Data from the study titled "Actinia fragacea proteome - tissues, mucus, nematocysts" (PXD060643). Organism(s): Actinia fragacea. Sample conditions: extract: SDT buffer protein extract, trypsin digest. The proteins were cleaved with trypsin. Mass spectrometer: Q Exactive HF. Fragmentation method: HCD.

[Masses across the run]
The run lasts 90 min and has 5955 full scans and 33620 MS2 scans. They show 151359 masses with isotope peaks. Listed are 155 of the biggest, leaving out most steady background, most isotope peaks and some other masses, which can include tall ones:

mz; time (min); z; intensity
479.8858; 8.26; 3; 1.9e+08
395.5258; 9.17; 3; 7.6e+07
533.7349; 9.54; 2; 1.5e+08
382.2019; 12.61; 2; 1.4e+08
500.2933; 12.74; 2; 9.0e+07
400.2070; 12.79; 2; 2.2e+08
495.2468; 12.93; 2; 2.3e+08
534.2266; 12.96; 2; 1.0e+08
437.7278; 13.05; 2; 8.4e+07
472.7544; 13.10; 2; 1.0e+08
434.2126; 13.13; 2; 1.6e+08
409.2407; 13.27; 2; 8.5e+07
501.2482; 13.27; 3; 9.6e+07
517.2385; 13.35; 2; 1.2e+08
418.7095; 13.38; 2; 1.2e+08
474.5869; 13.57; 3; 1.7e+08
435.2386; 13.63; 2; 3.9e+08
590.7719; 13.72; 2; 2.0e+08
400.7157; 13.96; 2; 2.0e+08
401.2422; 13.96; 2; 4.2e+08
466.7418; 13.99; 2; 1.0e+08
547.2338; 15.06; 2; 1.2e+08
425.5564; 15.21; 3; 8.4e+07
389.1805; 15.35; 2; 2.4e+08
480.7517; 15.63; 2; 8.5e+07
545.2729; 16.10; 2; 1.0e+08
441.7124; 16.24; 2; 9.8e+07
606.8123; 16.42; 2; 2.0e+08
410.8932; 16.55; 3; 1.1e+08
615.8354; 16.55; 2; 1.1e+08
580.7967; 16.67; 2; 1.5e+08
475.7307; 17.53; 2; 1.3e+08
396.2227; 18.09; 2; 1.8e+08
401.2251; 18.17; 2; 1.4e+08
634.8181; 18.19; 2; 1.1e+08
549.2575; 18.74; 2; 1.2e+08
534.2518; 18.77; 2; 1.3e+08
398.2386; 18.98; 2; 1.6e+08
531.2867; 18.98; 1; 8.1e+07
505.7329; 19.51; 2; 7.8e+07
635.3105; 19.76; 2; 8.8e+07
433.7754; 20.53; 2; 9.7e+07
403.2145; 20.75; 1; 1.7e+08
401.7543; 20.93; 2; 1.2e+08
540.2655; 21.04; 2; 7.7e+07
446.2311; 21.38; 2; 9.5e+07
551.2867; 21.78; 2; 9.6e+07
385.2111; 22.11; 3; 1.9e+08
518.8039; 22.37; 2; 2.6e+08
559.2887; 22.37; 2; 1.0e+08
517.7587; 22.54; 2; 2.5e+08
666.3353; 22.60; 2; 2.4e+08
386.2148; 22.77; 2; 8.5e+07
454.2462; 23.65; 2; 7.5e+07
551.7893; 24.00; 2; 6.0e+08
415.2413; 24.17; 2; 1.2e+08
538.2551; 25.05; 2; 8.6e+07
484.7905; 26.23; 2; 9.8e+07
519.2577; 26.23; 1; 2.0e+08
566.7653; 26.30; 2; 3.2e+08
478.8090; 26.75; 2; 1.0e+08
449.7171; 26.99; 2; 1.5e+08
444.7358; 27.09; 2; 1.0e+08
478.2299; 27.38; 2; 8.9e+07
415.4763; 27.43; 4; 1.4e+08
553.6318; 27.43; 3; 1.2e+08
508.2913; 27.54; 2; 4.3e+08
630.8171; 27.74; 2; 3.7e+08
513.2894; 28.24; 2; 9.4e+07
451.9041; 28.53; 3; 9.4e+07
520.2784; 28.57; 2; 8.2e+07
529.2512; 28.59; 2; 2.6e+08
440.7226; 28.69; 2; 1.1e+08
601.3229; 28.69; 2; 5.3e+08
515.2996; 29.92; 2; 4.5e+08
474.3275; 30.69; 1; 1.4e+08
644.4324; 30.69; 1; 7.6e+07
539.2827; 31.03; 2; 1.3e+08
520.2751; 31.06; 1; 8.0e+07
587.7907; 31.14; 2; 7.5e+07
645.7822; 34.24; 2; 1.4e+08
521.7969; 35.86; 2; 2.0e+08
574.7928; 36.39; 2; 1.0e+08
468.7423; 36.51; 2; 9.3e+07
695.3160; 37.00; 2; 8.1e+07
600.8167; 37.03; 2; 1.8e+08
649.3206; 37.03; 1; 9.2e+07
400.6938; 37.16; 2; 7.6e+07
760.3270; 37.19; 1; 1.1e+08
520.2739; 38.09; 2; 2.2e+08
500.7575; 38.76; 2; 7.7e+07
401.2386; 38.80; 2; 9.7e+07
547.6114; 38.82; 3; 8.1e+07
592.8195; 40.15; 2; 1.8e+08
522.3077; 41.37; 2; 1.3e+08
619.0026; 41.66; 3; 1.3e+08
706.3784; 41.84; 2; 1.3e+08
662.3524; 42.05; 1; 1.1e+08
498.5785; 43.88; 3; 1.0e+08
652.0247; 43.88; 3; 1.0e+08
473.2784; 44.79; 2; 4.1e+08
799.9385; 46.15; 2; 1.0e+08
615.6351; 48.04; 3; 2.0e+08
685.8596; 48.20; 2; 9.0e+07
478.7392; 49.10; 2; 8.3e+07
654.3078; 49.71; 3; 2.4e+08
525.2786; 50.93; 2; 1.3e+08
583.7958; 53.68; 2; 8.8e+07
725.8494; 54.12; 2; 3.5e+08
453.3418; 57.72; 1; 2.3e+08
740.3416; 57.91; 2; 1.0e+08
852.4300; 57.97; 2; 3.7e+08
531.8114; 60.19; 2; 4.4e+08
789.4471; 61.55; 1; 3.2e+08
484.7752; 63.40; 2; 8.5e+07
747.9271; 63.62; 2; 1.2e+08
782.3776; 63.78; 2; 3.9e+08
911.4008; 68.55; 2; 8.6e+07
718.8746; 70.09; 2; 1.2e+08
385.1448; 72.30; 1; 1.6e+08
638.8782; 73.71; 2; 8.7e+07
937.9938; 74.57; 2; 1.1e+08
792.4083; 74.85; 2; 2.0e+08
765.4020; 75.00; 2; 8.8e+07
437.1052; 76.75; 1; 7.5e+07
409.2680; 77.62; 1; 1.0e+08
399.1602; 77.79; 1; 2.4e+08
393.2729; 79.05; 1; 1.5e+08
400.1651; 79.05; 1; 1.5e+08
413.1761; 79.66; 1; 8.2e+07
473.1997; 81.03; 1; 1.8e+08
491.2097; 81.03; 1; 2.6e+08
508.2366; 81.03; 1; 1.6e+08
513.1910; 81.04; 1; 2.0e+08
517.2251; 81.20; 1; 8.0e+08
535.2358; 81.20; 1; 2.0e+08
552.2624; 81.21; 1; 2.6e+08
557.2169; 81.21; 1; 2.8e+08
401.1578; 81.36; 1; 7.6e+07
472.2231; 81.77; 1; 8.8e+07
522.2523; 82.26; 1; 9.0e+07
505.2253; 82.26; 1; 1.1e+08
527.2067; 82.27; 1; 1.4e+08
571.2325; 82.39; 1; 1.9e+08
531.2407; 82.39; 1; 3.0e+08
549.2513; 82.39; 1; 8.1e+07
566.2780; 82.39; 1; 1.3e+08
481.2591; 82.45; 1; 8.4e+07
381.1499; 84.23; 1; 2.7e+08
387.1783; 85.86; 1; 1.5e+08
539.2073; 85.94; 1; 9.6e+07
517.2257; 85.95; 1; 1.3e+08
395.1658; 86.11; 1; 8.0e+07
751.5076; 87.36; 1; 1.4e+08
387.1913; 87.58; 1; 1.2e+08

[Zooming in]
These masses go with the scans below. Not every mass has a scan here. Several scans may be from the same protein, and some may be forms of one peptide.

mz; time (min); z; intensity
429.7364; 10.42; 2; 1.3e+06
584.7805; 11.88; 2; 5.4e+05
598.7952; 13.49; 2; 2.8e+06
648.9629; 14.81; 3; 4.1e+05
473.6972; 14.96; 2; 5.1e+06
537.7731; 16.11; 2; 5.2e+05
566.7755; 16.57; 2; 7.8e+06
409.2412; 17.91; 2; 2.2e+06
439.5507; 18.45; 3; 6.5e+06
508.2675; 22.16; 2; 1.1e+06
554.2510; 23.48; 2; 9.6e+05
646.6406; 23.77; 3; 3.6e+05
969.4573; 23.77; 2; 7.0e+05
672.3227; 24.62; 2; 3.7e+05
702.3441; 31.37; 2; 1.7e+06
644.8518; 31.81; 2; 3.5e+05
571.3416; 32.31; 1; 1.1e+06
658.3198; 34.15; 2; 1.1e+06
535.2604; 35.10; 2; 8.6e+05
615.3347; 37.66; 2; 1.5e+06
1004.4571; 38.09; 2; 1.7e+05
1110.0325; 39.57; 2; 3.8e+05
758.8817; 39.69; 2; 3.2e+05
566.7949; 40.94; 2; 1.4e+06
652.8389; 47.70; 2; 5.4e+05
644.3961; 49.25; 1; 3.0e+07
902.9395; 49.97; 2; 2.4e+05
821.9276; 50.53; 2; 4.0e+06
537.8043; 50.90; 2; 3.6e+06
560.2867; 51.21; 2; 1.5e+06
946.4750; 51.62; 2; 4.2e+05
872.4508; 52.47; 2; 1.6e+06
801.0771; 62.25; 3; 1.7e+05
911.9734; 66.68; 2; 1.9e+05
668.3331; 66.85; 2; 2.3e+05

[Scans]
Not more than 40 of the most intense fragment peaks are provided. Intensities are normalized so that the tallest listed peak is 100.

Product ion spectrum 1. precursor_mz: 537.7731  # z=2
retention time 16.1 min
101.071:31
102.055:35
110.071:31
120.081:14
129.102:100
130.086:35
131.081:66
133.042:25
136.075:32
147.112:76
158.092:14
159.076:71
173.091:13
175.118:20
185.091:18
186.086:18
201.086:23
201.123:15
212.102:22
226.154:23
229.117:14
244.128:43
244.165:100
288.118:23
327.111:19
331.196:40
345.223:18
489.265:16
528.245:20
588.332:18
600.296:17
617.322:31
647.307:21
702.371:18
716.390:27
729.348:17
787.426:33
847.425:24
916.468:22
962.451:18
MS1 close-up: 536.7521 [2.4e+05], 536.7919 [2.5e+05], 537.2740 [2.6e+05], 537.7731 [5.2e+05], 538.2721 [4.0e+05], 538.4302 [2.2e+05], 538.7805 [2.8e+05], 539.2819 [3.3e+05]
Best candidate: SAEAVQDNLK
P(correct): 99%
Source protein: peptidylprolyl isomerase (LOC116293357, A0A6P8HVF2, Actinia tenebrosa)
Peak identities: {"y1+": 147.112, "y4+": 489.265, "y5+": 617.322, "y6+": 716.390, "y7+": 787.426, "y8+": 916.468, "b2+": 159.076, "b3+": 288.118, "y1-H2O+": 129.102, "y1-NH3+": 130.086, "y5-NH3+": 600.296, "a2+": 131.081, "imm(Q)": 101.071, "imm(E)": 102.055}

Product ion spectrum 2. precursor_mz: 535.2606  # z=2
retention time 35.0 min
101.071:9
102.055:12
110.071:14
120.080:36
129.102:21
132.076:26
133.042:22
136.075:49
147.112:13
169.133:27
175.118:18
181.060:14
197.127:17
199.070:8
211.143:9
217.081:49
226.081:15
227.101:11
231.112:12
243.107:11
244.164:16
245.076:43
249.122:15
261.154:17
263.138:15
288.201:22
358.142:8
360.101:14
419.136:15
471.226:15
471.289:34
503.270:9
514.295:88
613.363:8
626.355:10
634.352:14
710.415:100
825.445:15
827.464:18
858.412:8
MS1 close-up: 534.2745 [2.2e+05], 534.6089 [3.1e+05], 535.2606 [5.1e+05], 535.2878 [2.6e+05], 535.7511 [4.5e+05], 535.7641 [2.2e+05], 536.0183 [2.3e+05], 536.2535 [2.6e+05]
Best candidate: DEDPVPEIR
P(correct): 99%
Source protein: vesicle-fusing ATPase (LOC116302752, A0A6P8IMB3, Actinia tenebrosa)
Peak identities: {"y1+": 175.118, "y2+": 288.201, "y4+": 514.295, "y5+": 613.363, "y6+": 710.415, "y7+": 825.445, "b2+": 245.076, "b3+": 360.101, "a2+": 217.081, "int. PV-CO": 169.133, "int. PV": 197.127, "int. PE": 227.101, "imm(E)": 102.055}

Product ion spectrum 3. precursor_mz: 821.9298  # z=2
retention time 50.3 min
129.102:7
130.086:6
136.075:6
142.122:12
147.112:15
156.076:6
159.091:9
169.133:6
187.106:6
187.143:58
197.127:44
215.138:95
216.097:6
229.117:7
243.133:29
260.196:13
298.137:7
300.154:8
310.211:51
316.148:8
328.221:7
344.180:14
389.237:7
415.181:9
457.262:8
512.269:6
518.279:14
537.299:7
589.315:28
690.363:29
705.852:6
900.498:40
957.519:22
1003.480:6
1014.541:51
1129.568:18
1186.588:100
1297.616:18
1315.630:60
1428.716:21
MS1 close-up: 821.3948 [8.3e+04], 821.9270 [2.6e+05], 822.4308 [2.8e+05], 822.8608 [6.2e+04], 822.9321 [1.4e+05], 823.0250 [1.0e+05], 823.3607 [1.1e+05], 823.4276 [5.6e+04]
Best candidate: ITIEGDGGPLTAEELK
P(correct): 99%
Source protein: Band 4.1-like protein 1 (LOC116288924, A0A6P8HGD4, Actinia tenebrosa)
Peak identities: {"y1+": 147.112, "y2+": 260.196, "y3+": 389.237, "y4+": 518.279, "y5+": 589.315, "y6+": 690.363, "y8+": 900.498, "y9+": 957.519, "y10+": 1014.541, "y11+": 1129.568, "y12+": 1186.588, "y13+": 1315.630, "y14+": 1428.716, "b2+": 215.138, "b3+": 328.221, "b4+": 457.262, "y1-H2O+": 129.102, "y1-NH3+": 130.086, "y13-H2O+": 1297.616, "y14-H2O++": 705.852, "b2-H2O+": 197.127, "b3-H2O+": 310.211, "a2+": 187.143, "int. IE": 243.133, "int. IEG": 300.154, "int. TIE": 344.180, "int. IEGD": 415.181, "int. PLTAE": 512.269}

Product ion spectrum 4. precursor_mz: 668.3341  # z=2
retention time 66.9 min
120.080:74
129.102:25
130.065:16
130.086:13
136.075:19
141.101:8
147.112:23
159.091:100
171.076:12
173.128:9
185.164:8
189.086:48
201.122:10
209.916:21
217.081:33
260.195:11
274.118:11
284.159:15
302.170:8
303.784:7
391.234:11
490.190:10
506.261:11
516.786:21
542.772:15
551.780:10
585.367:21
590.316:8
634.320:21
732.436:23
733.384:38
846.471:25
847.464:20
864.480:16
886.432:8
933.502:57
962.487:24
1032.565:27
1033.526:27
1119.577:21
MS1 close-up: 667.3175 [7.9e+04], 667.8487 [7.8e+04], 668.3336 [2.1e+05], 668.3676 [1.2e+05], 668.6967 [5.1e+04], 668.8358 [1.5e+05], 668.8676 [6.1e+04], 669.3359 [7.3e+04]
Best candidate: SEWSLVQDMIK
P(correct): 99%
Source protein: Arginine kinase-like (LOC116308988, A0A6P8J6I9, Actinia tenebrosa)
Peak identities: {"y1+": 147.112, "y2+": 260.195, "y3+": 391.234, "y4+": 506.261, "y5+": 634.320, "y6+": 733.384, "y7+": 846.471, "y8+": 933.502, "y9+": 1119.577, "b2+": 217.081, "b4+": 490.190, "y1-H2O+": 129.102, "y1-NH3+": 130.086, "y9-NH3++": 551.780, "a2+": 189.086, "int. SL-CO": 173.128, "int. SL": 201.122, "int. WS": 274.118, "imm(W)": 159.091}

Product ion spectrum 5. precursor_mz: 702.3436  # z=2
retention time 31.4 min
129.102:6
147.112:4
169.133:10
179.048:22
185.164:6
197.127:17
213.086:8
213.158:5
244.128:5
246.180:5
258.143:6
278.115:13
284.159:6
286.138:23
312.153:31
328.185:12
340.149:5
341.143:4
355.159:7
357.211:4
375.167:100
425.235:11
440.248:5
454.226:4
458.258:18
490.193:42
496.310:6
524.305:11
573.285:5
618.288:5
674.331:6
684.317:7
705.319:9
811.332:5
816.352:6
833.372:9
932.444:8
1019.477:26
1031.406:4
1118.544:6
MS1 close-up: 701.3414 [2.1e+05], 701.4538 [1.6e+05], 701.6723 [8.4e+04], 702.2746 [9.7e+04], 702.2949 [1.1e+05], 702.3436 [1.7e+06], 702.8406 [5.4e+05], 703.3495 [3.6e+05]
Best candidate: GDIVSVQSC[+57.0215]PDVK
P(correct): 99%
Source protein: vesicle-fusing ATPase (LOC116302752, A0A6P8IMB3, Actinia tenebrosa)
Peak identities: {"y1+": 147.112, "y2+": 246.180, "y4+": 458.258, "y5+": 618.288, "y6+": 705.319, "y7+": 833.372, "y8+": 932.444, "y9+": 1019.477, "y10+": 1118.544, "b3+": 286.138, "y1-H2O+": 129.102, "y4-H2O+": 440.248, "y7-NH3+": 816.352, "b5-H2O+": 454.226, "a3+": 258.143, "int. PDV": 312.153, "int. DIV": 328.185}

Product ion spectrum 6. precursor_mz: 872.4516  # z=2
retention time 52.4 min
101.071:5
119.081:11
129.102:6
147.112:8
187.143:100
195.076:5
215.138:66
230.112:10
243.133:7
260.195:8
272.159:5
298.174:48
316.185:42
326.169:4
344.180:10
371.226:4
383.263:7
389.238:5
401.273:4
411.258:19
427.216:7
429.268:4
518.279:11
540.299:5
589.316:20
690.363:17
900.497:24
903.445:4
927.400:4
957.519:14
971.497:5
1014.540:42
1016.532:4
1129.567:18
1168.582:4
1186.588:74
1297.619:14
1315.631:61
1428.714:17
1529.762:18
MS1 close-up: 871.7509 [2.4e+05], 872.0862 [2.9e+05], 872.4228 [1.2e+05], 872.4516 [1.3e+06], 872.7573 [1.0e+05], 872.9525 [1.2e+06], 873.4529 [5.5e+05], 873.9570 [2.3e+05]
Against scan 3, this peptide measures about 101.04 Da heavier. Shared peaks include that scan's y6+, y8+, y9+, y10+, y11+, y12+, y13+ and y14+. Shifted by that mass: scan 3's b2+ to 316.185 (b3+ here), b3+ to 429.268 (b4+ here).
Best candidate: TITIEGDGGPLTAEELK
P(correct): 99%
Source protein: Band 4.1-like protein 1 (LOC116288924, A0A6P8HGD4, Actinia tenebrosa)
Peak identities: {"y1+": 147.112, "y2+": 260.195, "y3+": 389.238, "y4+": 518.279, "y5+": 589.316, "y6+": 690.363, "y8+": 900.497, "y9+": 957.519, "y10+": 1014.540, "y11+": 1129.567, "y12+": 1186.588, "y13+": 1315.631, "y14+": 1428.714, "y15+": 1529.762, "b2+": 215.138, "b3+": 316.185, "b4+": 429.268, "y1-H2O+": 129.102, "y3-H2O+": 371.226, "y12-H2O+": 1168.582, "y13-H2O+": 1297.619, "b3-H2O+": 298.174, "b4-H2O+": 411.258, "b5-H2O+": 540.299, "a2+": 187.143, "a4+": 401.273, "int. IE": 243.133, "int. TIE-H2O": 326.169, "int. TIE": 344.180}

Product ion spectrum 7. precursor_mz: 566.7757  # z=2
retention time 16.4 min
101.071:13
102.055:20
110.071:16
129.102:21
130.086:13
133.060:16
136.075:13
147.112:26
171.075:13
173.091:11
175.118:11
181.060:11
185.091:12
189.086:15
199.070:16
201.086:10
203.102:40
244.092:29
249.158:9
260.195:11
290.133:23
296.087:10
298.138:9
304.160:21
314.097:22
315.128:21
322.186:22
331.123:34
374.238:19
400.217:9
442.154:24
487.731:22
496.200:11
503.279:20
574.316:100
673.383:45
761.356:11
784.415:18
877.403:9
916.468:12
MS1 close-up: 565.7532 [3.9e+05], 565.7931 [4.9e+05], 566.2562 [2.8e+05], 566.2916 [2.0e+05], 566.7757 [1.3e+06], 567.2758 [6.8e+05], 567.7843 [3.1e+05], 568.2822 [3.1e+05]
Best candidate: ESDQVAENIK
P(correct): 99%
Source protein: Band 4.1-like protein 1 (LOC116288924, A0A6P8HGD4, Actinia tenebrosa)
Peak identities: {"y1+": 147.112, "y2+": 260.195, "y3+": 374.238, "y4+": 503.279, "y5+": 574.316, "y6+": 673.383, "y8+": 916.468, "y1-H2O+": 129.102, "y1-NH3+": 130.086, "y7-NH3+": 784.415, "b2-H2O+": 199.070, "b3-H2O+": 314.097, "b4-H2O+": 442.154, "a1+": 102.055, "a2+": 189.086, "int. AE-CO": 173.091, "int. AE": 201.086, "int. DQ": 244.092, "int. AEN": 315.128, "int. SDQ": 331.123, "imm(Q)": 101.071}

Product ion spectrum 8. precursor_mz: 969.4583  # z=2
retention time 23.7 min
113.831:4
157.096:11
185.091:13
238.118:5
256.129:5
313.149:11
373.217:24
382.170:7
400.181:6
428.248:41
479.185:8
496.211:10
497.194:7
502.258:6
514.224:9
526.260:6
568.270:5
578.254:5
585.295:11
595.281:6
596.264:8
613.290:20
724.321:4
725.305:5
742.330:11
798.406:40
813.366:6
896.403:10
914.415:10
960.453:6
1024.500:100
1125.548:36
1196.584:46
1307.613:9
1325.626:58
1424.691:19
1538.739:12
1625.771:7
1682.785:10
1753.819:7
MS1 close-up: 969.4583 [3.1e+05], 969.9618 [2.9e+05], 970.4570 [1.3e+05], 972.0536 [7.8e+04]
Best candidate: SPAGSNVEATPEPQAEPTR
P(correct): 99%
Source protein: Band 4.1-like protein 1 (LOC116288924, A0A6P8HGD4, Actinia tenebrosa)
Peak identities: {"y3+": 373.217, "y4+": 502.258, "y7+": 798.406, "y9+": 1024.500, "y10+": 1125.548, "y11+": 1196.584, "y12+": 1325.626, "y13+": 1424.691, "y14+": 1538.739, "y15+": 1625.771, "y16+": 1682.785, "y17+": 1753.819, "b2+": 185.091, "b3+": 256.129, "b4+": 313.149, "b5+": 400.181, "b6+": 514.224, "b7+": 613.290, "b8+": 742.330, "b9+": 813.366, "b10+": 914.415, "y12-H2O+": 1307.613, "b3-H2O+": 238.118, "b5-H2O+": 382.170, "b6-H2O+": 496.211, "b6-NH3+": 497.194, "b7-H2O+": 595.281, "b7-NH3+": 596.264, "b8-H2O+": 724.321, "b8-NH3+": 725.305, "b10-H2O+": 896.403, "a2+": 157.096, "a7+": 585.295, "p-H2O++": 960.453, "int. PAGSNV": 526.260}

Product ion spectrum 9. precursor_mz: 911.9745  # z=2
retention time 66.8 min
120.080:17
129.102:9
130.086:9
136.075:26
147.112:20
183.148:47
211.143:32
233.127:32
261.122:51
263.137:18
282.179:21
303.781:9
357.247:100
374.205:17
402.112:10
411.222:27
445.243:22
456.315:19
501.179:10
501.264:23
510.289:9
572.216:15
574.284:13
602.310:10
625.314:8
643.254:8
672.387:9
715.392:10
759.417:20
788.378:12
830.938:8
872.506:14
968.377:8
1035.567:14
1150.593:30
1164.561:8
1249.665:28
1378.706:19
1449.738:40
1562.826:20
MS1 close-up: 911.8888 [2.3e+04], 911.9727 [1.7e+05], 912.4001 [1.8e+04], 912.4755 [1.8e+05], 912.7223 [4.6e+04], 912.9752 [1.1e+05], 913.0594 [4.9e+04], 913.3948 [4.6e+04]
Best candidate: YPIAEVDYLSSEVPIK
P(correct): 99%
Source protein: Uncharacterized protein LOC116288218 (LOC116288218, A0A6P8H609, Actinia tenebrosa)
Peak identities: {"y1+": 147.112, "y3+": 357.247, "y4+": 456.315, "y6+": 672.387, "y7+": 759.417, "y8+": 872.506, "y9+": 1035.567, "y10+": 1150.593, "y11+": 1249.665, "y12+": 1378.706, "y13+": 1449.738, "y14+": 1562.826, "b2+": 261.122, "b3+": 374.205, "b4+": 445.243, "b5+": 574.284, "b7+": 788.378, "y1-H2O+": 129.102, "y1-NH3+": 130.086, "a2+": 233.127, "int. PI-CO": 183.148, "int. PI": 211.143, "int. PIA": 282.179, "int. PIAE": 411.222, "int. PIAEV": 510.289, "int. PIAEVD": 625.314, "imm(Y)": 136.075}

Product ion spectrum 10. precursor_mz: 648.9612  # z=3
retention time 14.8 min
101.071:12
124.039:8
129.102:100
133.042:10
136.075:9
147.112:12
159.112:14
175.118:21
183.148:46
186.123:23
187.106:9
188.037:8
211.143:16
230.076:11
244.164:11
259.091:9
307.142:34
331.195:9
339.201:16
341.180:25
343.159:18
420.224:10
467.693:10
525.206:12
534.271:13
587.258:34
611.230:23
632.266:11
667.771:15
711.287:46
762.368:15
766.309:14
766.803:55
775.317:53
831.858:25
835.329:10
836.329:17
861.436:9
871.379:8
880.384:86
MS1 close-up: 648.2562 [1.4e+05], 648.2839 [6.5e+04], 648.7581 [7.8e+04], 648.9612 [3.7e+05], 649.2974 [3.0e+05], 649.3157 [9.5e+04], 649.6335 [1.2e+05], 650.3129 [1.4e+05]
Best candidate: GKPIQSIGDDDDDEERR
P(correct): 90%
Source protein: Band 4.1-like protein 1 (LOC116288924, A0A6P8HGD4, Actinia tenebrosa)
Peak identities: {"y1+": 175.118, "y7++": 467.693, "y8++": 525.206, "y10++": 611.230, "y11++": 667.771, "y12++": 711.287, "y13++": 775.317, "y14++": 831.858, "y15++": 880.384, "y15+++": 587.258, "b2+": 186.123, "y13-H2O++": 766.309, "y13-NH3++": 766.803, "y15-H2O++": 871.379, "int. PI-CO": 183.148, "int. PI": 211.143, "int. EE": 259.091, "int. PIQ": 339.201, "imm(Q)": 101.071}

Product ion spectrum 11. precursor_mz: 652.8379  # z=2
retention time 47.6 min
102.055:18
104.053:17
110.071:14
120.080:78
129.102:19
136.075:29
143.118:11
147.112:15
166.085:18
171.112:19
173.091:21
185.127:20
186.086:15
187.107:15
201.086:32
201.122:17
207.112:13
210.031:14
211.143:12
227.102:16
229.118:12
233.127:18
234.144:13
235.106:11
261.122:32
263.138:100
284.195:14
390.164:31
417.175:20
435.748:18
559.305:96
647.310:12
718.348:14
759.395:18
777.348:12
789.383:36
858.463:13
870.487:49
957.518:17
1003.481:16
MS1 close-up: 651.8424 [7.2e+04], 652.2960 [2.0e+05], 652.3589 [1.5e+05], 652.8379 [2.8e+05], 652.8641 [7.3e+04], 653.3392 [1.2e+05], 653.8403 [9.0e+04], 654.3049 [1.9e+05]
Best candidate: EAFSPTIPLDSK
P(correct): 99%
Source protein: Uncharacterized protein LOC116288218 (LOC116288218, A0A6P8H609, Actinia tenebrosa)
Peak identities: {"y1+": 147.112, "y2+": 234.144, "y5+": 559.305, "y8+": 870.487, "y8++": 435.748, "y9+": 957.518, "b2+": 201.086, "y1-H2O+": 129.102, "b4-H2O+": 417.175, "a1+": 102.055, "a2+": 173.091, "imm(F)": 120.080}

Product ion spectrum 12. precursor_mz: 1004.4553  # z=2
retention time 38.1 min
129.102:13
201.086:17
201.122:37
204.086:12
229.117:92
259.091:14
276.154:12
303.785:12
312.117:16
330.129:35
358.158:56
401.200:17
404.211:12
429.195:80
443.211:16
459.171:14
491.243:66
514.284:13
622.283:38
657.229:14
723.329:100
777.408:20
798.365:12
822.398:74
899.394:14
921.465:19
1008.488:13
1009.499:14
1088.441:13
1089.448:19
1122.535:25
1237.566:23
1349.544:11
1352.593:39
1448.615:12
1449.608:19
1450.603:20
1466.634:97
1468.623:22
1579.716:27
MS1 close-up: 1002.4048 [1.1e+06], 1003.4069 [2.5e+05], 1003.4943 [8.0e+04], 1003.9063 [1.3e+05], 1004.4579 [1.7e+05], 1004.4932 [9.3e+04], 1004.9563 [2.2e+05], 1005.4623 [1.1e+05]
Best candidate: VEEAINDDNSVVTMSQEK
P(correct): 99%
Source protein: vesicle-fusing ATPase (LOC116302752, A0A6P8IMB3, Actinia tenebrosa)
Peak identities: {"y2+": 276.154, "y3+": 404.211, "y4+": 491.243, "y5+": 622.283, "y6+": 723.329, "y7+": 822.398, "y8+": 921.465, "y9+": 1008.488, "y10+": 1122.535, "y11+": 1237.566, "y12+": 1352.593, "y13+": 1466.634, "y14+": 1579.716, "b2+": 229.117, "b3+": 358.158, "b4+": 429.195, "y1-H2O+": 129.102, "y13-H2O+": 1448.615, "y13-NH3+": 1449.608, "a2+": 201.122, "a4+": 401.200, "int. EA": 201.086, "int. EE": 259.091, "int. EEA-H2O": 312.117, "int. EEA": 330.129, "int. EEAI": 443.211, "y9+ isotope": 1009.499, "y13-NH3+ isotope": 1450.603}

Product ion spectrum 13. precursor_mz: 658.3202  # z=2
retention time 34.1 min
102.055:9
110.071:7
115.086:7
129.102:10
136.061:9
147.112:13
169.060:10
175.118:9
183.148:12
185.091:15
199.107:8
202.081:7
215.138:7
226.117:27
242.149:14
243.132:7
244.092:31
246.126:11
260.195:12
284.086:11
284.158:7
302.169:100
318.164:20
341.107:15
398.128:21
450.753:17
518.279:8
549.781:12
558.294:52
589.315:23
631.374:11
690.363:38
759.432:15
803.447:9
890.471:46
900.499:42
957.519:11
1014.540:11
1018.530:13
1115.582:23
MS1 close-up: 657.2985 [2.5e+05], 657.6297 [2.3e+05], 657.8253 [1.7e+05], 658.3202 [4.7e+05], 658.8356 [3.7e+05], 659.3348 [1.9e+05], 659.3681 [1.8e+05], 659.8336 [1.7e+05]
Relative to scan 3, the neutral mass is about 327.22 Da lighter. Recurring here: that scan's y1+, y2+, y4+, y5+, y6+, y8+, y9+ and y10+.
Best candidate: EGDGGPLTAEELK
P(correct): 99%
Source protein: Band 4.1-like protein 1 (LOC116288924, A0A6P8HGD4, Actinia tenebrosa)
Peak identities: {"y1+": 147.112, "y2+": 260.195, "y4+": 518.279, "y5+": 589.315, "y6+": 690.363, "y7+": 803.447, "y8+": 900.499, "y8++": 450.753, "y9+": 957.519, "y10+": 1014.540, "y1-H2O+": 129.102, "b2-H2O+": 169.060, "b3-H2O+": 284.086, "b4-H2O+": 341.107, "b5-H2O+": 398.128, "a1+": 102.055}

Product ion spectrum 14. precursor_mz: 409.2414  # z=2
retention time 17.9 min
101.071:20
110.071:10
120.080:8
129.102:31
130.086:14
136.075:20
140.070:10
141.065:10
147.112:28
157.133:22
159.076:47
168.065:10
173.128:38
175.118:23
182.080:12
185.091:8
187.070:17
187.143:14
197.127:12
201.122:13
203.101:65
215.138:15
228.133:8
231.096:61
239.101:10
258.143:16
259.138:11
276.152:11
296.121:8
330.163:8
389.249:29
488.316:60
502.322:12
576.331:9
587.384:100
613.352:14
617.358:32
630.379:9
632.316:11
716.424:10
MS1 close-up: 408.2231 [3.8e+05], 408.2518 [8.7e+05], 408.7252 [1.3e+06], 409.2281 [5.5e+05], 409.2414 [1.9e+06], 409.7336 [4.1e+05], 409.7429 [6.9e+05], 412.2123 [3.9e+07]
Best candidate: TEVVITR
P(correct): 98%
Source protein: Band 4.1-like protein 1 (LOC116288924, A0A6P8HGD4, Actinia tenebrosa)
Peak identities: {"y1+": 175.118, "y3+": 389.249, "y4+": 488.316, "y5+": 587.384, "y6+": 716.424, "b2+": 231.096, "b3+": 330.163, "y2-NH3+": 259.138, "a2+": 203.101, "int. IT-CO": 187.143, "int. IT-H2O": 197.127, "int. IT": 215.138}

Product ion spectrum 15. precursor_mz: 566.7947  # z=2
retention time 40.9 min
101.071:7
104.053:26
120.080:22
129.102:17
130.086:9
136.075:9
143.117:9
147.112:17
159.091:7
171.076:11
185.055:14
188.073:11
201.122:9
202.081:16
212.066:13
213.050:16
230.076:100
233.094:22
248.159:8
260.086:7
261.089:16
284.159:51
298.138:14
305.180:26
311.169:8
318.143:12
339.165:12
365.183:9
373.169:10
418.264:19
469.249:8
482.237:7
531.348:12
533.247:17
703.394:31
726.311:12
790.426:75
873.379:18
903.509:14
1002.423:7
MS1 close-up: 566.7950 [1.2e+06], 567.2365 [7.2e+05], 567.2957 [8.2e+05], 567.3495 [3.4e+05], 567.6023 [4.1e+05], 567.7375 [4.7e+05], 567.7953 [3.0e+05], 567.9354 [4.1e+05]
Best candidate: DNISGDILGTK
P(correct): 99%
Source protein: peptidylprolyl isomerase (LOC116293357, A0A6P8HVF2, Actinia tenebrosa)
Peak identities: {"y1+": 147.112, "y2+": 248.159, "y3+": 305.180, "y4+": 418.264, "y5+": 531.348, "y7+": 703.394, "y8+": 790.426, "y9+": 903.509, "b2+": 230.076, "y1-H2O+": 129.102, "y1-NH3+": 130.086, "b2-H2O+": 212.066, "b2-NH3+": 213.050, "a2+": 202.081, "int. IS": 201.122, "int. SGD": 260.086, "int. ISGD": 373.169}

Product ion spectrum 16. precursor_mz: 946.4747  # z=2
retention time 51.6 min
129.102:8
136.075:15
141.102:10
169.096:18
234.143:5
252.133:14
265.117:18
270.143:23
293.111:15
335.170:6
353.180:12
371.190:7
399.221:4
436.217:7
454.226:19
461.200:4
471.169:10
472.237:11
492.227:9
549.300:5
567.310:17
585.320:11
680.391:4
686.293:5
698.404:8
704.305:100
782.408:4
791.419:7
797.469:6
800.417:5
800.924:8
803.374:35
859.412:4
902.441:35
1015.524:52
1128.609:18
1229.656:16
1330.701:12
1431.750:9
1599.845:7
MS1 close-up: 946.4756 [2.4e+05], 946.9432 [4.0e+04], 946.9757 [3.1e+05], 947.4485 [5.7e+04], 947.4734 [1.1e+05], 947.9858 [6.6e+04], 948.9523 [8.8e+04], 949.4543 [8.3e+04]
Best candidate: YEPATTTIIVVPDEESK
P(correct): 99%
Source protein: Band 4.1-like protein 1 (LOC116288924, A0A6P8HGD4, Actinia tenebrosa)
Peak identities: {"y2+": 234.143, "y4+": 492.227, "y6+": 704.305, "y7+": 803.374, "y8+": 902.441, "y9+": 1015.524, "y10+": 1128.609, "y11+": 1229.656, "y12+": 1330.701, "y13+": 1431.750, "y15+": 1599.845, "y15++": 800.417, "b2+": 293.111, "b4+": 461.200, "y1-H2O+": 129.102, "y6-H2O+": 686.293, "y15-H2O++": 791.419, "b8-H2O+": 859.412, "a2+": 265.117, "int. PA-CO": 141.102, "int. PA": 169.096, "int. PAT-H2O": 252.133, "int. PAT": 270.143, "int. PATT": 371.190, "int. PDEE": 471.169, "int. PATTT": 472.237, "int. PATTTI": 585.320, "imm(Y)": 136.075, "y15++ isotope": 800.924}

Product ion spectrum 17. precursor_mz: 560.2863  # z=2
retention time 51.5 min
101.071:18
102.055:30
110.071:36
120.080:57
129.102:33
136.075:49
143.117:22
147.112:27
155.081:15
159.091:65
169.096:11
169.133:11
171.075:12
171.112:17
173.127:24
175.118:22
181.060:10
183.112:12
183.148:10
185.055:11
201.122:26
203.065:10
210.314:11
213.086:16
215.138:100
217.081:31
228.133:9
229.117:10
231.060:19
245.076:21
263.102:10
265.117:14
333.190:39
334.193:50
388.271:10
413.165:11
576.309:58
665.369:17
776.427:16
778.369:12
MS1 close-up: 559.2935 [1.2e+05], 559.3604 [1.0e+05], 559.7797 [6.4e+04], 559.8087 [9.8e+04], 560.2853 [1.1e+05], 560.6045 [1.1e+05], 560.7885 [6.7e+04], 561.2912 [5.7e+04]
Best candidate: DDISLPGFQK
P(correct): 90%
Source protein: Ferritin (LOC116295308, A0A6P8I269, Actinia tenebrosa)
Peak identities: {"y1+": 147.112, "y5+": 576.309, "y7+": 776.427, "b2+": 231.060, "y1-H2O+": 129.102, "b4-H2O+": 413.165, "a2+": 203.065, "imm(Q)": 101.071, "imm(F)": 120.080}

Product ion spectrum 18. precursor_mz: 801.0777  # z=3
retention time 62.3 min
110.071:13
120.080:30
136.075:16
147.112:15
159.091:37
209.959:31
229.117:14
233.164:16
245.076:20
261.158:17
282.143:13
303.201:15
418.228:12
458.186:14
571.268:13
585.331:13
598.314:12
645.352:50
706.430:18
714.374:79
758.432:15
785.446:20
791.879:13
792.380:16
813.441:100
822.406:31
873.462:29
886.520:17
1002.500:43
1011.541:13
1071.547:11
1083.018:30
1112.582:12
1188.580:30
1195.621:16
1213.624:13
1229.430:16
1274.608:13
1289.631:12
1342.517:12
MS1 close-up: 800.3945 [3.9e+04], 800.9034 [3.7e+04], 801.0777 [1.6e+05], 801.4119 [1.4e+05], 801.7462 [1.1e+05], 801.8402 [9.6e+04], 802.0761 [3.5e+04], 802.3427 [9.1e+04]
Best candidate: RETVVEVPTTTWEDIGGLDGVK
P(correct): 99%
Source protein: vesicle-fusing ATPase (LOC116302752, A0A6P8IMB3, Actinia tenebrosa)
Peak identities: {"y1+": 147.112, "y3+": 303.201, "y4+": 418.228, "y7+": 645.352, "y8+": 758.432, "y9+": 873.462, "y10+": 1002.500, "y11+": 1188.580, "y12+": 1289.631, "b5+": 585.331, "b6+": 714.374, "b7+": 813.441, "b9+": 1011.541, "b10+": 1112.582, "b11+": 1213.624, "b11-H2O+": 1195.621, "b11-H2O++": 598.314, "a7+": 785.446, "int. VE": 229.117, "int. ED": 245.076, "imm(W)": 159.091}

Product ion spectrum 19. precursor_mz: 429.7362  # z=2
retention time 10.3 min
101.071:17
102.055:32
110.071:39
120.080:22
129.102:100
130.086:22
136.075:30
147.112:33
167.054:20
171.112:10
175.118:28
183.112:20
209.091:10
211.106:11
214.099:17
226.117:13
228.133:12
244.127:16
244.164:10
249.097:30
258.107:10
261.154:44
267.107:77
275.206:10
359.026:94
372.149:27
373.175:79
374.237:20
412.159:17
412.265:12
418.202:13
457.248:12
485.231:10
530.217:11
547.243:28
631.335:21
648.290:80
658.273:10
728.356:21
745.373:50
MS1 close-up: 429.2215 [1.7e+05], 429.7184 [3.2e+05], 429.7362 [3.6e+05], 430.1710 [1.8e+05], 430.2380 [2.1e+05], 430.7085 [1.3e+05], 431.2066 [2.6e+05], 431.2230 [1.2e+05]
Best candidate: INEQINK
P(correct): 80%
Source protein: Ferritin (LOC116295308, A0A6P8I269, Actinia tenebrosa), if the peptide is right
Peak identities: {"y1+": 147.112, "y2+": 261.154, "y3+": 374.237, "y5+": 631.335, "y6+": 745.373, "b2+": 228.133, "b4+": 485.231, "y1-H2O+": 129.102, "y1-NH3+": 130.086, "y2-NH3+": 244.127, "y6-NH3+": 728.356, "b2-NH3+": 211.106, "int. NEQ": 372.149, "imm(Q)": 101.071, "imm(E)": 102.055}

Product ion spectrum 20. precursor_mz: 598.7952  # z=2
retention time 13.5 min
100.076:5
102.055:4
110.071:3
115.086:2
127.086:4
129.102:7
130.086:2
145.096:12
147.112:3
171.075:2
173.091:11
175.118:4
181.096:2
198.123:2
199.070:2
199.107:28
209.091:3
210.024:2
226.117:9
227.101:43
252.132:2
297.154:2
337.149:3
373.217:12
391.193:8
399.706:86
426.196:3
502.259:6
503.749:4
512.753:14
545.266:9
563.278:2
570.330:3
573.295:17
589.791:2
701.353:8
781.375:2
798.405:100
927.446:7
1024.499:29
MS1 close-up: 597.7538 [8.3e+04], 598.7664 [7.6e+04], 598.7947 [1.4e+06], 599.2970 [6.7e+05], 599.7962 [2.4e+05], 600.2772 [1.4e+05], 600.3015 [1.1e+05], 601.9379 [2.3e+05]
Against scan 8, this peptide measures about 741.33 Da lighter. Shared peaks include scan 8's y3+, y4+, y7+ and y9+. Moved by the same mass: scan 8's b10+ to 173.091 (b2+ here).
Best candidate: ATPEPQAEPTR
P(correct): 99%
Source protein: Band 4.1-like protein 1 (LOC116288924, A0A6P8HGD4, Actinia tenebrosa)
Peak identities: {"y1+": 175.118, "y3+": 373.217, "y4+": 502.259, "y5+": 573.295, "y6+": 701.353, "y7+": 798.405, "y7++": 399.706, "y8+": 927.446, "y9+": 1024.499, "y9++": 512.753, "y10++": 563.278, "b2+": 173.091, "y7-NH3+": 781.375, "y7-NH3++": 391.193, "y9-H2O++": 503.749, "b3-H2O+": 252.132, "a2+": 145.096, "p-H2O++": 589.791, "int. TP-H2O": 181.096, "int. PQ-CO": 198.123, "int. TP": 199.107, "int. PE-H2O": 209.091, "int. PQ": 226.117, "int. PE": 227.101, "int. PQA": 297.154, "int. EPQA": 426.196, "imm(E)": 102.055}

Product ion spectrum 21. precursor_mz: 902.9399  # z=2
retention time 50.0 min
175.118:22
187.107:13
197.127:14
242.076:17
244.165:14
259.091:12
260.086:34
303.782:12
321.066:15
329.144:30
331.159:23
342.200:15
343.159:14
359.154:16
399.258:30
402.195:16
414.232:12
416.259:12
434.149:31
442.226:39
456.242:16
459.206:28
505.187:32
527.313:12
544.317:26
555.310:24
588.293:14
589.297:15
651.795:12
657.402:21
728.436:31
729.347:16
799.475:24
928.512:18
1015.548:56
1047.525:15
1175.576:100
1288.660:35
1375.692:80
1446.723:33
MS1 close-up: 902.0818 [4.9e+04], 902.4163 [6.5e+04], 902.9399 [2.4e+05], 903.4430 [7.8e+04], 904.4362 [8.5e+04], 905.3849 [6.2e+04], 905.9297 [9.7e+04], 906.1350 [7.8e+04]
Best candidate: GSDVASLC[+57.0215]SEAALQQIR
P(correct): 99%
Source protein: vesicle-fusing ATPase (LOC116302752, A0A6P8IMB3, Actinia tenebrosa)
Peak identities: {"y1+": 175.118, "y3+": 416.259, "y4+": 544.317, "y5+": 657.402, "y6+": 728.436, "y7+": 799.475, "y8+": 928.512, "y9+": 1015.548, "y10+": 1175.576, "y10++": 588.293, "y11+": 1288.660, "y12+": 1375.692, "y13+": 1446.723, "b3+": 260.086, "b4+": 359.154, "b3-H2O+": 242.076, "a4+": 331.159}

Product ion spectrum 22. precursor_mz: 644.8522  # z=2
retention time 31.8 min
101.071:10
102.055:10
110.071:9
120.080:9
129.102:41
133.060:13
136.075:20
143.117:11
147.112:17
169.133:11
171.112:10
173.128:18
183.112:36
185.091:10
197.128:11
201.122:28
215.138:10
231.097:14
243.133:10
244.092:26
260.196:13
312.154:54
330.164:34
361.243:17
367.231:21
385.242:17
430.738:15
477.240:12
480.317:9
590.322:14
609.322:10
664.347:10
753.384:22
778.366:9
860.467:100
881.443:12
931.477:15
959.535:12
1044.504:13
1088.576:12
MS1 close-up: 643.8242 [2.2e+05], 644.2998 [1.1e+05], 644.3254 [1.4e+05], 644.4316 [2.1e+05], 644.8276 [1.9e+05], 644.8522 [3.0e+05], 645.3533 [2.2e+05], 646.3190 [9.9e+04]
Best candidate: VTEVPVETSISK
P(correct): 90%
Source protein: Uncharacterized protein LOC116286332 (LOC116286332, A0A6P8H7J3, Actinia tenebrosa)
Peak identities: {"y1+": 147.112, "y6+": 664.347, "y8+": 860.467, "y8++": 430.738, "y9+": 959.535, "y10+": 1088.576, "b2+": 201.122, "b3+": 330.164, "y1-H2O+": 129.102, "b2-H2O+": 183.112, "b3-H2O+": 312.154, "a2+": 173.128, "int. VP-CO": 169.133, "int. VP": 197.128, "int. TE": 231.097, "imm(E)": 102.055}

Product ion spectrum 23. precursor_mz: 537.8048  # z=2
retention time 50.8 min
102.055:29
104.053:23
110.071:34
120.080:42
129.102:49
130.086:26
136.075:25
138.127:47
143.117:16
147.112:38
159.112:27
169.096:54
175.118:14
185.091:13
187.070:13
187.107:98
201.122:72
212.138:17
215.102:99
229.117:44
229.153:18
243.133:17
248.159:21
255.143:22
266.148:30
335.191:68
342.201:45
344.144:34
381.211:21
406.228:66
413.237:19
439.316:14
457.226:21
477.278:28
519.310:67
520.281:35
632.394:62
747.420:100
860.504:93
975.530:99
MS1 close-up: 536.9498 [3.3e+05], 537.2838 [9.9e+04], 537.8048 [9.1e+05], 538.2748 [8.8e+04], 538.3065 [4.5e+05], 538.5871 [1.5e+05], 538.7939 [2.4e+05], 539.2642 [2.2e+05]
Best candidate: VDLDLLASTK
P(correct): 99%
Source protein: Epsin-2-like (LOC116299297, A0A6P8ICZ3, Actinia tenebrosa)
Peak identities: {"y1+": 147.112, "y2+": 248.159, "y3+": 335.191, "y4+": 406.228, "y5+": 519.310, "y6+": 632.394, "y7+": 747.420, "y8+": 860.504, "y9+": 975.530, "b2+": 215.102, "y1-H2O+": 129.102, "y1-NH3+": 130.086, "a2+": 187.107, "int. DL-CO": 201.122, "int. DL": 229.117, "int. LDL": 342.201, "int. DLD": 344.144, "int. DLLA": 413.237, "int. DLDL": 457.226}

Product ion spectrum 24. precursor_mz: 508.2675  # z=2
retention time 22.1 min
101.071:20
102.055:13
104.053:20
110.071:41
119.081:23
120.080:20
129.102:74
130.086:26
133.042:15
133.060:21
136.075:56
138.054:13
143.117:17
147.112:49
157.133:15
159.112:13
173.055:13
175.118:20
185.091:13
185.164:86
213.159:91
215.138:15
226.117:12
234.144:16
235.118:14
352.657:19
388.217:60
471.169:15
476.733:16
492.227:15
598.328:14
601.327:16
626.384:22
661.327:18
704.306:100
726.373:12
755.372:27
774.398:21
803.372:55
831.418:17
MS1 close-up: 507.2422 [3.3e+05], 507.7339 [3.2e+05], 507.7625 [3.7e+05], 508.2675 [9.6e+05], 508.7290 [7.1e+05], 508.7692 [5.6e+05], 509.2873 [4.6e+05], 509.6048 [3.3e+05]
Compared with scan 16, this peptide measures about 876.41 Da lighter. Shared peaks include that scan's y2+, y4+, y6+ and y7+.
Best candidate: IVVPDEESK
P(correct): 99%
Source protein: Band 4.1-like protein 1 (LOC116288924, A0A6P8HGD4, Actinia tenebrosa)
Peak identities: {"y1+": 147.112, "y2+": 234.144, "y4+": 492.227, "y6+": 704.306, "y6++": 352.657, "y7+": 803.372, "b2+": 213.159, "y1-H2O+": 129.102, "y1-NH3+": 130.086, "a2+": 185.164, "int. PDEE": 471.169, "imm(E)": 102.055}

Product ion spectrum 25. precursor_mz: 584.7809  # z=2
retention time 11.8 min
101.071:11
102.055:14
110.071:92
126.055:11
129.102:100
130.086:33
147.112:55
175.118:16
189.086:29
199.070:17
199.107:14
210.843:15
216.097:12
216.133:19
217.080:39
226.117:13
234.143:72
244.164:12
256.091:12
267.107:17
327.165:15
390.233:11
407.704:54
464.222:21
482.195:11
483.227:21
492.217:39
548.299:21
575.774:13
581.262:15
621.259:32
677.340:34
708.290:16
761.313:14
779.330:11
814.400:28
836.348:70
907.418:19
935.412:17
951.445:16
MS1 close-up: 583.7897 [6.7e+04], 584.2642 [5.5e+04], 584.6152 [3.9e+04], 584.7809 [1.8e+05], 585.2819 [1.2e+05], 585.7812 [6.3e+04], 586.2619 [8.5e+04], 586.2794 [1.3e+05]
Best candidate: TN[-17.0265]GVHESAGVSK
P(correct): 65%
Source protein: peptidylprolyl isomerase (LOC116293357, A0A6P8HVF2, Actinia tenebrosa), if the peptide is right
Peak identities: {"y1+": 147.112, "y2+": 234.143, "y4+": 390.233, "y6+": 548.299, "y7+": 677.340, "y8+": 814.400, "y8++": 407.704, "b2+": 199.070, "b3+": 256.091, "b5+": 492.217, "b6+": 621.259, "b7+": 708.290, "b8+": 779.330, "b9+": 836.348, "b10+": 935.412, "y1-H2O+": 129.102, "y1-NH3+": 130.086, "y2-H2O+": 216.133, "b8-H2O+": 761.313, "a5+": 464.222, "a10+": 907.418, "p-H2O++": 575.774, "int. ES-CO": 189.086, "int. SAG": 216.097, "int. ES": 217.080, "int. HE": 267.107, "imm(E)": 102.055, "imm(H)": 110.071}

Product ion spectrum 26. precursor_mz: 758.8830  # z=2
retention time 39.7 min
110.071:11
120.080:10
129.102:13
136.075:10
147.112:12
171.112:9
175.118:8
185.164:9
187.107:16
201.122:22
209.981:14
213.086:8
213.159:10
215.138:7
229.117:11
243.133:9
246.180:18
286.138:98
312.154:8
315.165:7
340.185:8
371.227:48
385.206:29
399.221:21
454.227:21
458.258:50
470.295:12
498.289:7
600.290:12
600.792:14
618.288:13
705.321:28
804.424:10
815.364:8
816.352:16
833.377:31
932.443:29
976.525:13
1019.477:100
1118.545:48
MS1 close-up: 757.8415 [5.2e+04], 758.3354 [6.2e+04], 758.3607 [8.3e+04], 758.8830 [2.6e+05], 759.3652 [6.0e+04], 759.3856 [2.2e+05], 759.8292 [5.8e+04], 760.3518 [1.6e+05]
Against scan 5, this peptide measures about 113.08 Da heavier. Shared peaks include scan 5's y2+, y4+, y5+, y6+, y7+, y8+, y9+ and y10+. Shifted by that mass: that scan's b3+ to 399.221 (b4+ here).
Best candidate: LGDIVSVQSC[+57.0215]PDVK
P(correct): 99%
Source protein: vesicle-fusing ATPase (LOC116302752, A0A6P8IMB3, Actinia tenebrosa)
Peak identities: {"y1+": 147.112, "y2+": 246.180, "y4+": 458.258, "y5+": 618.288, "y6+": 705.321, "y7+": 833.377, "y8+": 932.443, "y9+": 1019.477, "y10+": 1118.545, "b2+": 171.112, "b3+": 286.138, "b4+": 399.221, "b5+": 498.289, "y1-H2O+": 129.102, "y7-H2O+": 815.364, "y7-NH3+": 816.352, "a4+": 371.227, "a5+": 470.295, "int. IV-CO": 185.164, "int. VS": 187.107, "int. DI-CO": 201.122, "int. PD": 213.086, "int. IV": 213.159, "int. DI": 229.117, "int. PDV": 312.154, "int. SVQ": 315.165, "int. GDIV": 385.206}

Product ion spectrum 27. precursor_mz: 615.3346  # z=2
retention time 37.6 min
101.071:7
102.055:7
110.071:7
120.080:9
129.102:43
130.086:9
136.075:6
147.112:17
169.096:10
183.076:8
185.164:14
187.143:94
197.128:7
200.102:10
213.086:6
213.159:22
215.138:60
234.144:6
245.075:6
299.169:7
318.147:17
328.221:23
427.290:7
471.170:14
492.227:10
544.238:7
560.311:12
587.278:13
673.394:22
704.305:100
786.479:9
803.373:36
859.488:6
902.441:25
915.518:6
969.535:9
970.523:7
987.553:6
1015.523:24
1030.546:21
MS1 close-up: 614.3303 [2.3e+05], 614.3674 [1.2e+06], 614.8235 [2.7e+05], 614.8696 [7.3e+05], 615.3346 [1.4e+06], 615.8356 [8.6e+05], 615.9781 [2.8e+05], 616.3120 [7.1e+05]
Compared with scan 24, this peptide measures about 214.13 Da heavier. Shared peaks include that scan's y1+, y2+, y4+, y6+ and y7+. Shifted by that mass: scan 24's b2+ to 427.290 (b4+ here).
Best candidate: TIIVVPDEESK
P(correct): 99%
Source protein: Band 4.1-like protein 1 (LOC116288924, A0A6P8HGD4, Actinia tenebrosa)
Peak identities: {"y1+": 147.112, "y2+": 234.144, "y4+": 492.227, "y6+": 704.305, "y7+": 803.373, "y8+": 902.441, "y9+": 1015.523, "b2+": 215.138, "b3+": 328.221, "b4+": 427.290, "y1-H2O+": 129.102, "y1-NH3+": 130.086, "b2-H2O+": 197.128, "a2+": 187.143, "int. IV-CO": 185.164, "int. PD": 213.086, "int. IV": 213.159, "int. DE": 245.075, "int. PDEE": 471.170, "imm(E)": 102.055}

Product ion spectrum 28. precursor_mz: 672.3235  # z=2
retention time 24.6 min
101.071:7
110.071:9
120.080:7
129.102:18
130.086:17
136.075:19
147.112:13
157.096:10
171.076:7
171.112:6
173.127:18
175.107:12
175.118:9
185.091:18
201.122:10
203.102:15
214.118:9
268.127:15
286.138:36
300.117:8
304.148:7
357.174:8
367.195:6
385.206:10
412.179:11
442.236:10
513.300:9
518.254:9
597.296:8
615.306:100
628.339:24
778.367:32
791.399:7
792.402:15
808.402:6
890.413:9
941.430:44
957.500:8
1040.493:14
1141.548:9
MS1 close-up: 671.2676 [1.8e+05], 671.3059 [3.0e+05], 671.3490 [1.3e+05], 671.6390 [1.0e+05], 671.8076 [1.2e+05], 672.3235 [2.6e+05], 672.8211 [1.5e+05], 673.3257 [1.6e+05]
Best candidate: TTTVYYPGQEGK
P(correct): 99%
Source protein: Band 4.1-like protein 1 (LOC116288924, A0A6P8HGD4, Actinia tenebrosa)
Peak identities: {"y1+": 147.112, "y5+": 518.254, "y6+": 615.306, "y7+": 778.367, "y8+": 941.430, "y9+": 1040.493, "y10+": 1141.548, "b2+": 203.102, "b3+": 304.148, "y1-H2O+": 129.102, "y1-NH3+": 130.086, "y6-H2O+": 597.296, "b2-H2O+": 185.091, "b3-H2O+": 286.138, "b4-H2O+": 385.206, "a2+": 175.107, "int. TV-CO": 173.127, "int. TV": 201.122, "int. PGQE": 412.179, "imm(Q)": 101.071, "imm(Y)": 136.075}

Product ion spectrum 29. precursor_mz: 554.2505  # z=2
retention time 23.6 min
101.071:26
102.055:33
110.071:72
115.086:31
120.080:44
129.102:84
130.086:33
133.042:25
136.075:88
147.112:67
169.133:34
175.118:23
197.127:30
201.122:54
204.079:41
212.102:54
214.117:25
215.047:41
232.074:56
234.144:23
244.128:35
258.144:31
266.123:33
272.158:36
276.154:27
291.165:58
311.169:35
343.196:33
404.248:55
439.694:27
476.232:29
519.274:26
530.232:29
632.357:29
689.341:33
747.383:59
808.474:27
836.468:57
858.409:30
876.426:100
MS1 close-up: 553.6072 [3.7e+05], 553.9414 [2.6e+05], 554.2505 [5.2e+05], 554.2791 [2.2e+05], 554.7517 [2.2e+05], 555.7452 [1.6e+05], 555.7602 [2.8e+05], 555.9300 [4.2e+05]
Best candidate: AC[+57.0215]EDLDIGSK
P(correct): 99%
Source protein: peptidylprolyl isomerase (LOC116293357, A0A6P8HVF2, Actinia tenebrosa)
Peak identities: {"y1+": 147.112, "y2+": 234.144, "y3+": 291.165, "y4+": 404.248, "y5+": 519.274, "y6+": 632.357, "y7+": 747.383, "y8+": 876.426, "b2+": 232.074, "y1-H2O+": 129.102, "y1-NH3+": 130.086, "y8-H2O+": 858.409, "a2+": 204.079, "int. IGS": 258.144, "imm(E)": 102.055, "imm(C(cam))": 133.042}

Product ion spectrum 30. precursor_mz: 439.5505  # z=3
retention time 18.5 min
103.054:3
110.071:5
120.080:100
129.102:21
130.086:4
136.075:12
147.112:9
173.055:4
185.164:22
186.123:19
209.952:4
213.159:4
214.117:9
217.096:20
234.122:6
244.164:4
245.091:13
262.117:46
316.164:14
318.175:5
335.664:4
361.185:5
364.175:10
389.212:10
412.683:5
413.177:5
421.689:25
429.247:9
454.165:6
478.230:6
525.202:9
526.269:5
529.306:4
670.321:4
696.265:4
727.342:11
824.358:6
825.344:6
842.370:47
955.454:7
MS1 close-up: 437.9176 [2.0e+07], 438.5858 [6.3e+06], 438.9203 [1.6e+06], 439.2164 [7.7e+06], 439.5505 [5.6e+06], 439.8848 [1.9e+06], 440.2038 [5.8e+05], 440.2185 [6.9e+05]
Best candidate: no confident match

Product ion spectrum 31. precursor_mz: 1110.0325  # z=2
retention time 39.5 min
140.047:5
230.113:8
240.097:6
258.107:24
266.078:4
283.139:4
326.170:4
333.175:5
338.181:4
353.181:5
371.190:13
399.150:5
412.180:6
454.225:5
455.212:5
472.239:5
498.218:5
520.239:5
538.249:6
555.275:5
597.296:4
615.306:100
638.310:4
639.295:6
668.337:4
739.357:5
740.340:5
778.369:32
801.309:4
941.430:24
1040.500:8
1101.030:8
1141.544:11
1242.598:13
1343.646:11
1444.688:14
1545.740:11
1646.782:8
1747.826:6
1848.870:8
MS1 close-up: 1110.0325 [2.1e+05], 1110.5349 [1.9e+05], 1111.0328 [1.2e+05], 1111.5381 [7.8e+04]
Compared with scan 28, this peptide measures about 875.42 Da heavier. Shared peaks include that scan's y6+, y7+, y8+, y9+ and y10+.
Best candidate: QEITTTTTTTTVYYPGQEGK
P(correct): 99%
Source protein: Band 4.1-like protein 1 (LOC116288924, A0A6P8HGD4, Actinia tenebrosa)
Peak identities: {"y3+": 333.175, "y6+": 615.306, "y7+": 778.369, "y8+": 941.430, "y9+": 1040.500, "y10+": 1141.544, "y11+": 1242.598, "y12+": 1343.646, "y13+": 1444.688, "y14+": 1545.740, "y15+": 1646.782, "y16+": 1747.826, "y17+": 1848.870, "b2+": 258.107, "b3+": 371.190, "b4+": 472.239, "y6-H2O+": 597.296, "b2-H2O+": 240.097, "b3-H2O+": 353.181, "b4-H2O+": 454.225, "b4-NH3+": 455.212, "b5-H2O+": 555.275, "a2+": 230.113, "p-H2O++": 1101.030, "int. PGQ": 283.139, "int. PGQE": 412.180}

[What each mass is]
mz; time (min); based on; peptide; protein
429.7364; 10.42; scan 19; INEQINK (uncertain); Ferritin (A0A6P8I269), if the peptide is right
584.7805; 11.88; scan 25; TN[-17.0265]GVHESAGVSK (uncertain); peptidylprolyl isomerase (A0A6P8HVF2), if the peptide is right
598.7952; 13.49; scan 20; ATPEPQAEPTR; Band 4.1-like protein 1 (A0A6P8HGD4)
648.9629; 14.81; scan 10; GKPIQSIGDDDDDEERR; Band 4.1-like protein 1 (A0A6P8HGD4)
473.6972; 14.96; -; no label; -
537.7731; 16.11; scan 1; SAEAVQDNLK; peptidylprolyl isomerase (A0A6P8HVF2)
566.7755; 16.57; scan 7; ESDQVAENIK; Band 4.1-like protein 1 (A0A6P8HGD4)
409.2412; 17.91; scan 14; TEVVITR; Band 4.1-like protein 1 (A0A6P8HGD4)
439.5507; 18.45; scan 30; no label; -
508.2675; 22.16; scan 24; IVVPDEESK; Band 4.1-like protein 1 (A0A6P8HGD4)
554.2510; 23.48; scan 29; AC[+57.0215]EDLDIGSK; peptidylprolyl isomerase (A0A6P8HVF2)
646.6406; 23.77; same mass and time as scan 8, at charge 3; SPAGSNVEATPEPQAEPTR; Band 4.1-like protein 1 (A0A6P8HGD4)
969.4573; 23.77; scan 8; SPAGSNVEATPEPQAEPTR; Band 4.1-like protein 1 (A0A6P8HGD4)
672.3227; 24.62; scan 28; TTTVYYPGQEGK; Band 4.1-like protein 1 (A0A6P8HGD4)
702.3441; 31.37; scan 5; GDIVSVQSC[+57.0215]PDVK; vesicle-fusing ATPase (A0A6P8IMB3)
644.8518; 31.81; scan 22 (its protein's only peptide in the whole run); VTEVPVETSISK; Uncharacterized protein LOC116286332 (A0A6P8H7J3) (rests on one peptide)
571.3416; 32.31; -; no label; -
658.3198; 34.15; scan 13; EGDGGPLTAEELK; Band 4.1-like protein 1 (A0A6P8HGD4)
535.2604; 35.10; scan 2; DEDPVPEIR; vesicle-fusing ATPase (A0A6P8IMB3)
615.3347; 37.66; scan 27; TIIVVPDEESK; Band 4.1-like protein 1 (A0A6P8HGD4)
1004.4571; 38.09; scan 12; VEEAINDDNSVVTMSQEK; vesicle-fusing ATPase (A0A6P8IMB3)
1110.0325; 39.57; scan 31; QEITTTTTTTTVYYPGQEGK; Band 4.1-like protein 1 (A0A6P8HGD4)
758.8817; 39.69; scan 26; LGDIVSVQSC[+57.0215]PDVK; vesicle-fusing ATPase (A0A6P8IMB3)
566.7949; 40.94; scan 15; DNISGDILGTK; peptidylprolyl isomerase (A0A6P8HVF2)
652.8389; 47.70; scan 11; EAFSPTIPLDSK; Uncharacterized protein LOC116288218 (A0A6P8H609)
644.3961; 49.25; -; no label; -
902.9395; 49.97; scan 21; GSDVASLC[+57.0215]SEAALQQIR; vesicle-fusing ATPase (A0A6P8IMB3)
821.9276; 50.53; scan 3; ITIEGDGGPLTAEELK; Band 4.1-like protein 1 (A0A6P8HGD4)
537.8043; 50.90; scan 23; VDLDLLASTK; Epsin-2-like (A0A6P8ICZ3)
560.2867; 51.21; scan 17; DDISLPGFQK; Ferritin (A0A6P8I269)
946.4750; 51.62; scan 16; YEPATTTIIVVPDEESK; Band 4.1-like protein 1 (A0A6P8HGD4)
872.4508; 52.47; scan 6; TITIEGDGGPLTAEELK; Band 4.1-like protein 1 (A0A6P8HGD4)
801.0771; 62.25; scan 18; RETVVEVPTTTWEDIGGLDGVK; vesicle-fusing ATPase (A0A6P8IMB3)
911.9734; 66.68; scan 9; YPIAEVDYLSSEVPIK; Uncharacterized protein LOC116288218 (A0A6P8H609)
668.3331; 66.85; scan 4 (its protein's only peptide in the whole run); SEWSLVQDMIK; Arginine kinase-like (A0A6P8J6I9) (rests on one peptide)

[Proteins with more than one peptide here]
- Scans 1, 15 and 29: 3 peptides of peptidylprolyl isomerase (LOC116293357, A0A6P8HVF2, Actinia tenebrosa). These scans cover residues 20-29, 32-42 and 81-90 of its 585 residues. Scan 25 may belong here too.
- Scans 2, 5, 12, 18, 21 and 26: 6 peptides of vesicle-fusing ATPase (LOC116302752, A0A6P8IMB3, Actinia tenebrosa). These scans cover residues 23-40, 91-104, 403-419, 460-481 and 720-728 of its 806 residues.
- Scans 3, 6, 7, 8, 10, 13, 14, 16, 20, 24, 27, 28 and 31: 13 peptides of Band 4.1-like protein 1 (LOC116288924, A0A6P8HGD4, Actinia tenebrosa). These scans cover residues 363-379, 433-452, 605-621, 649-667, 674-683, 836-852 and 926-932 of its 938 residues.
- Scans 9 and 11: 2 peptides of Uncharacterized protein LOC116288218 (LOC116288218, A0A6P8H609, Actinia tenebrosa). These scans cover residues 261-276 and 280-291 of its 1023 residues.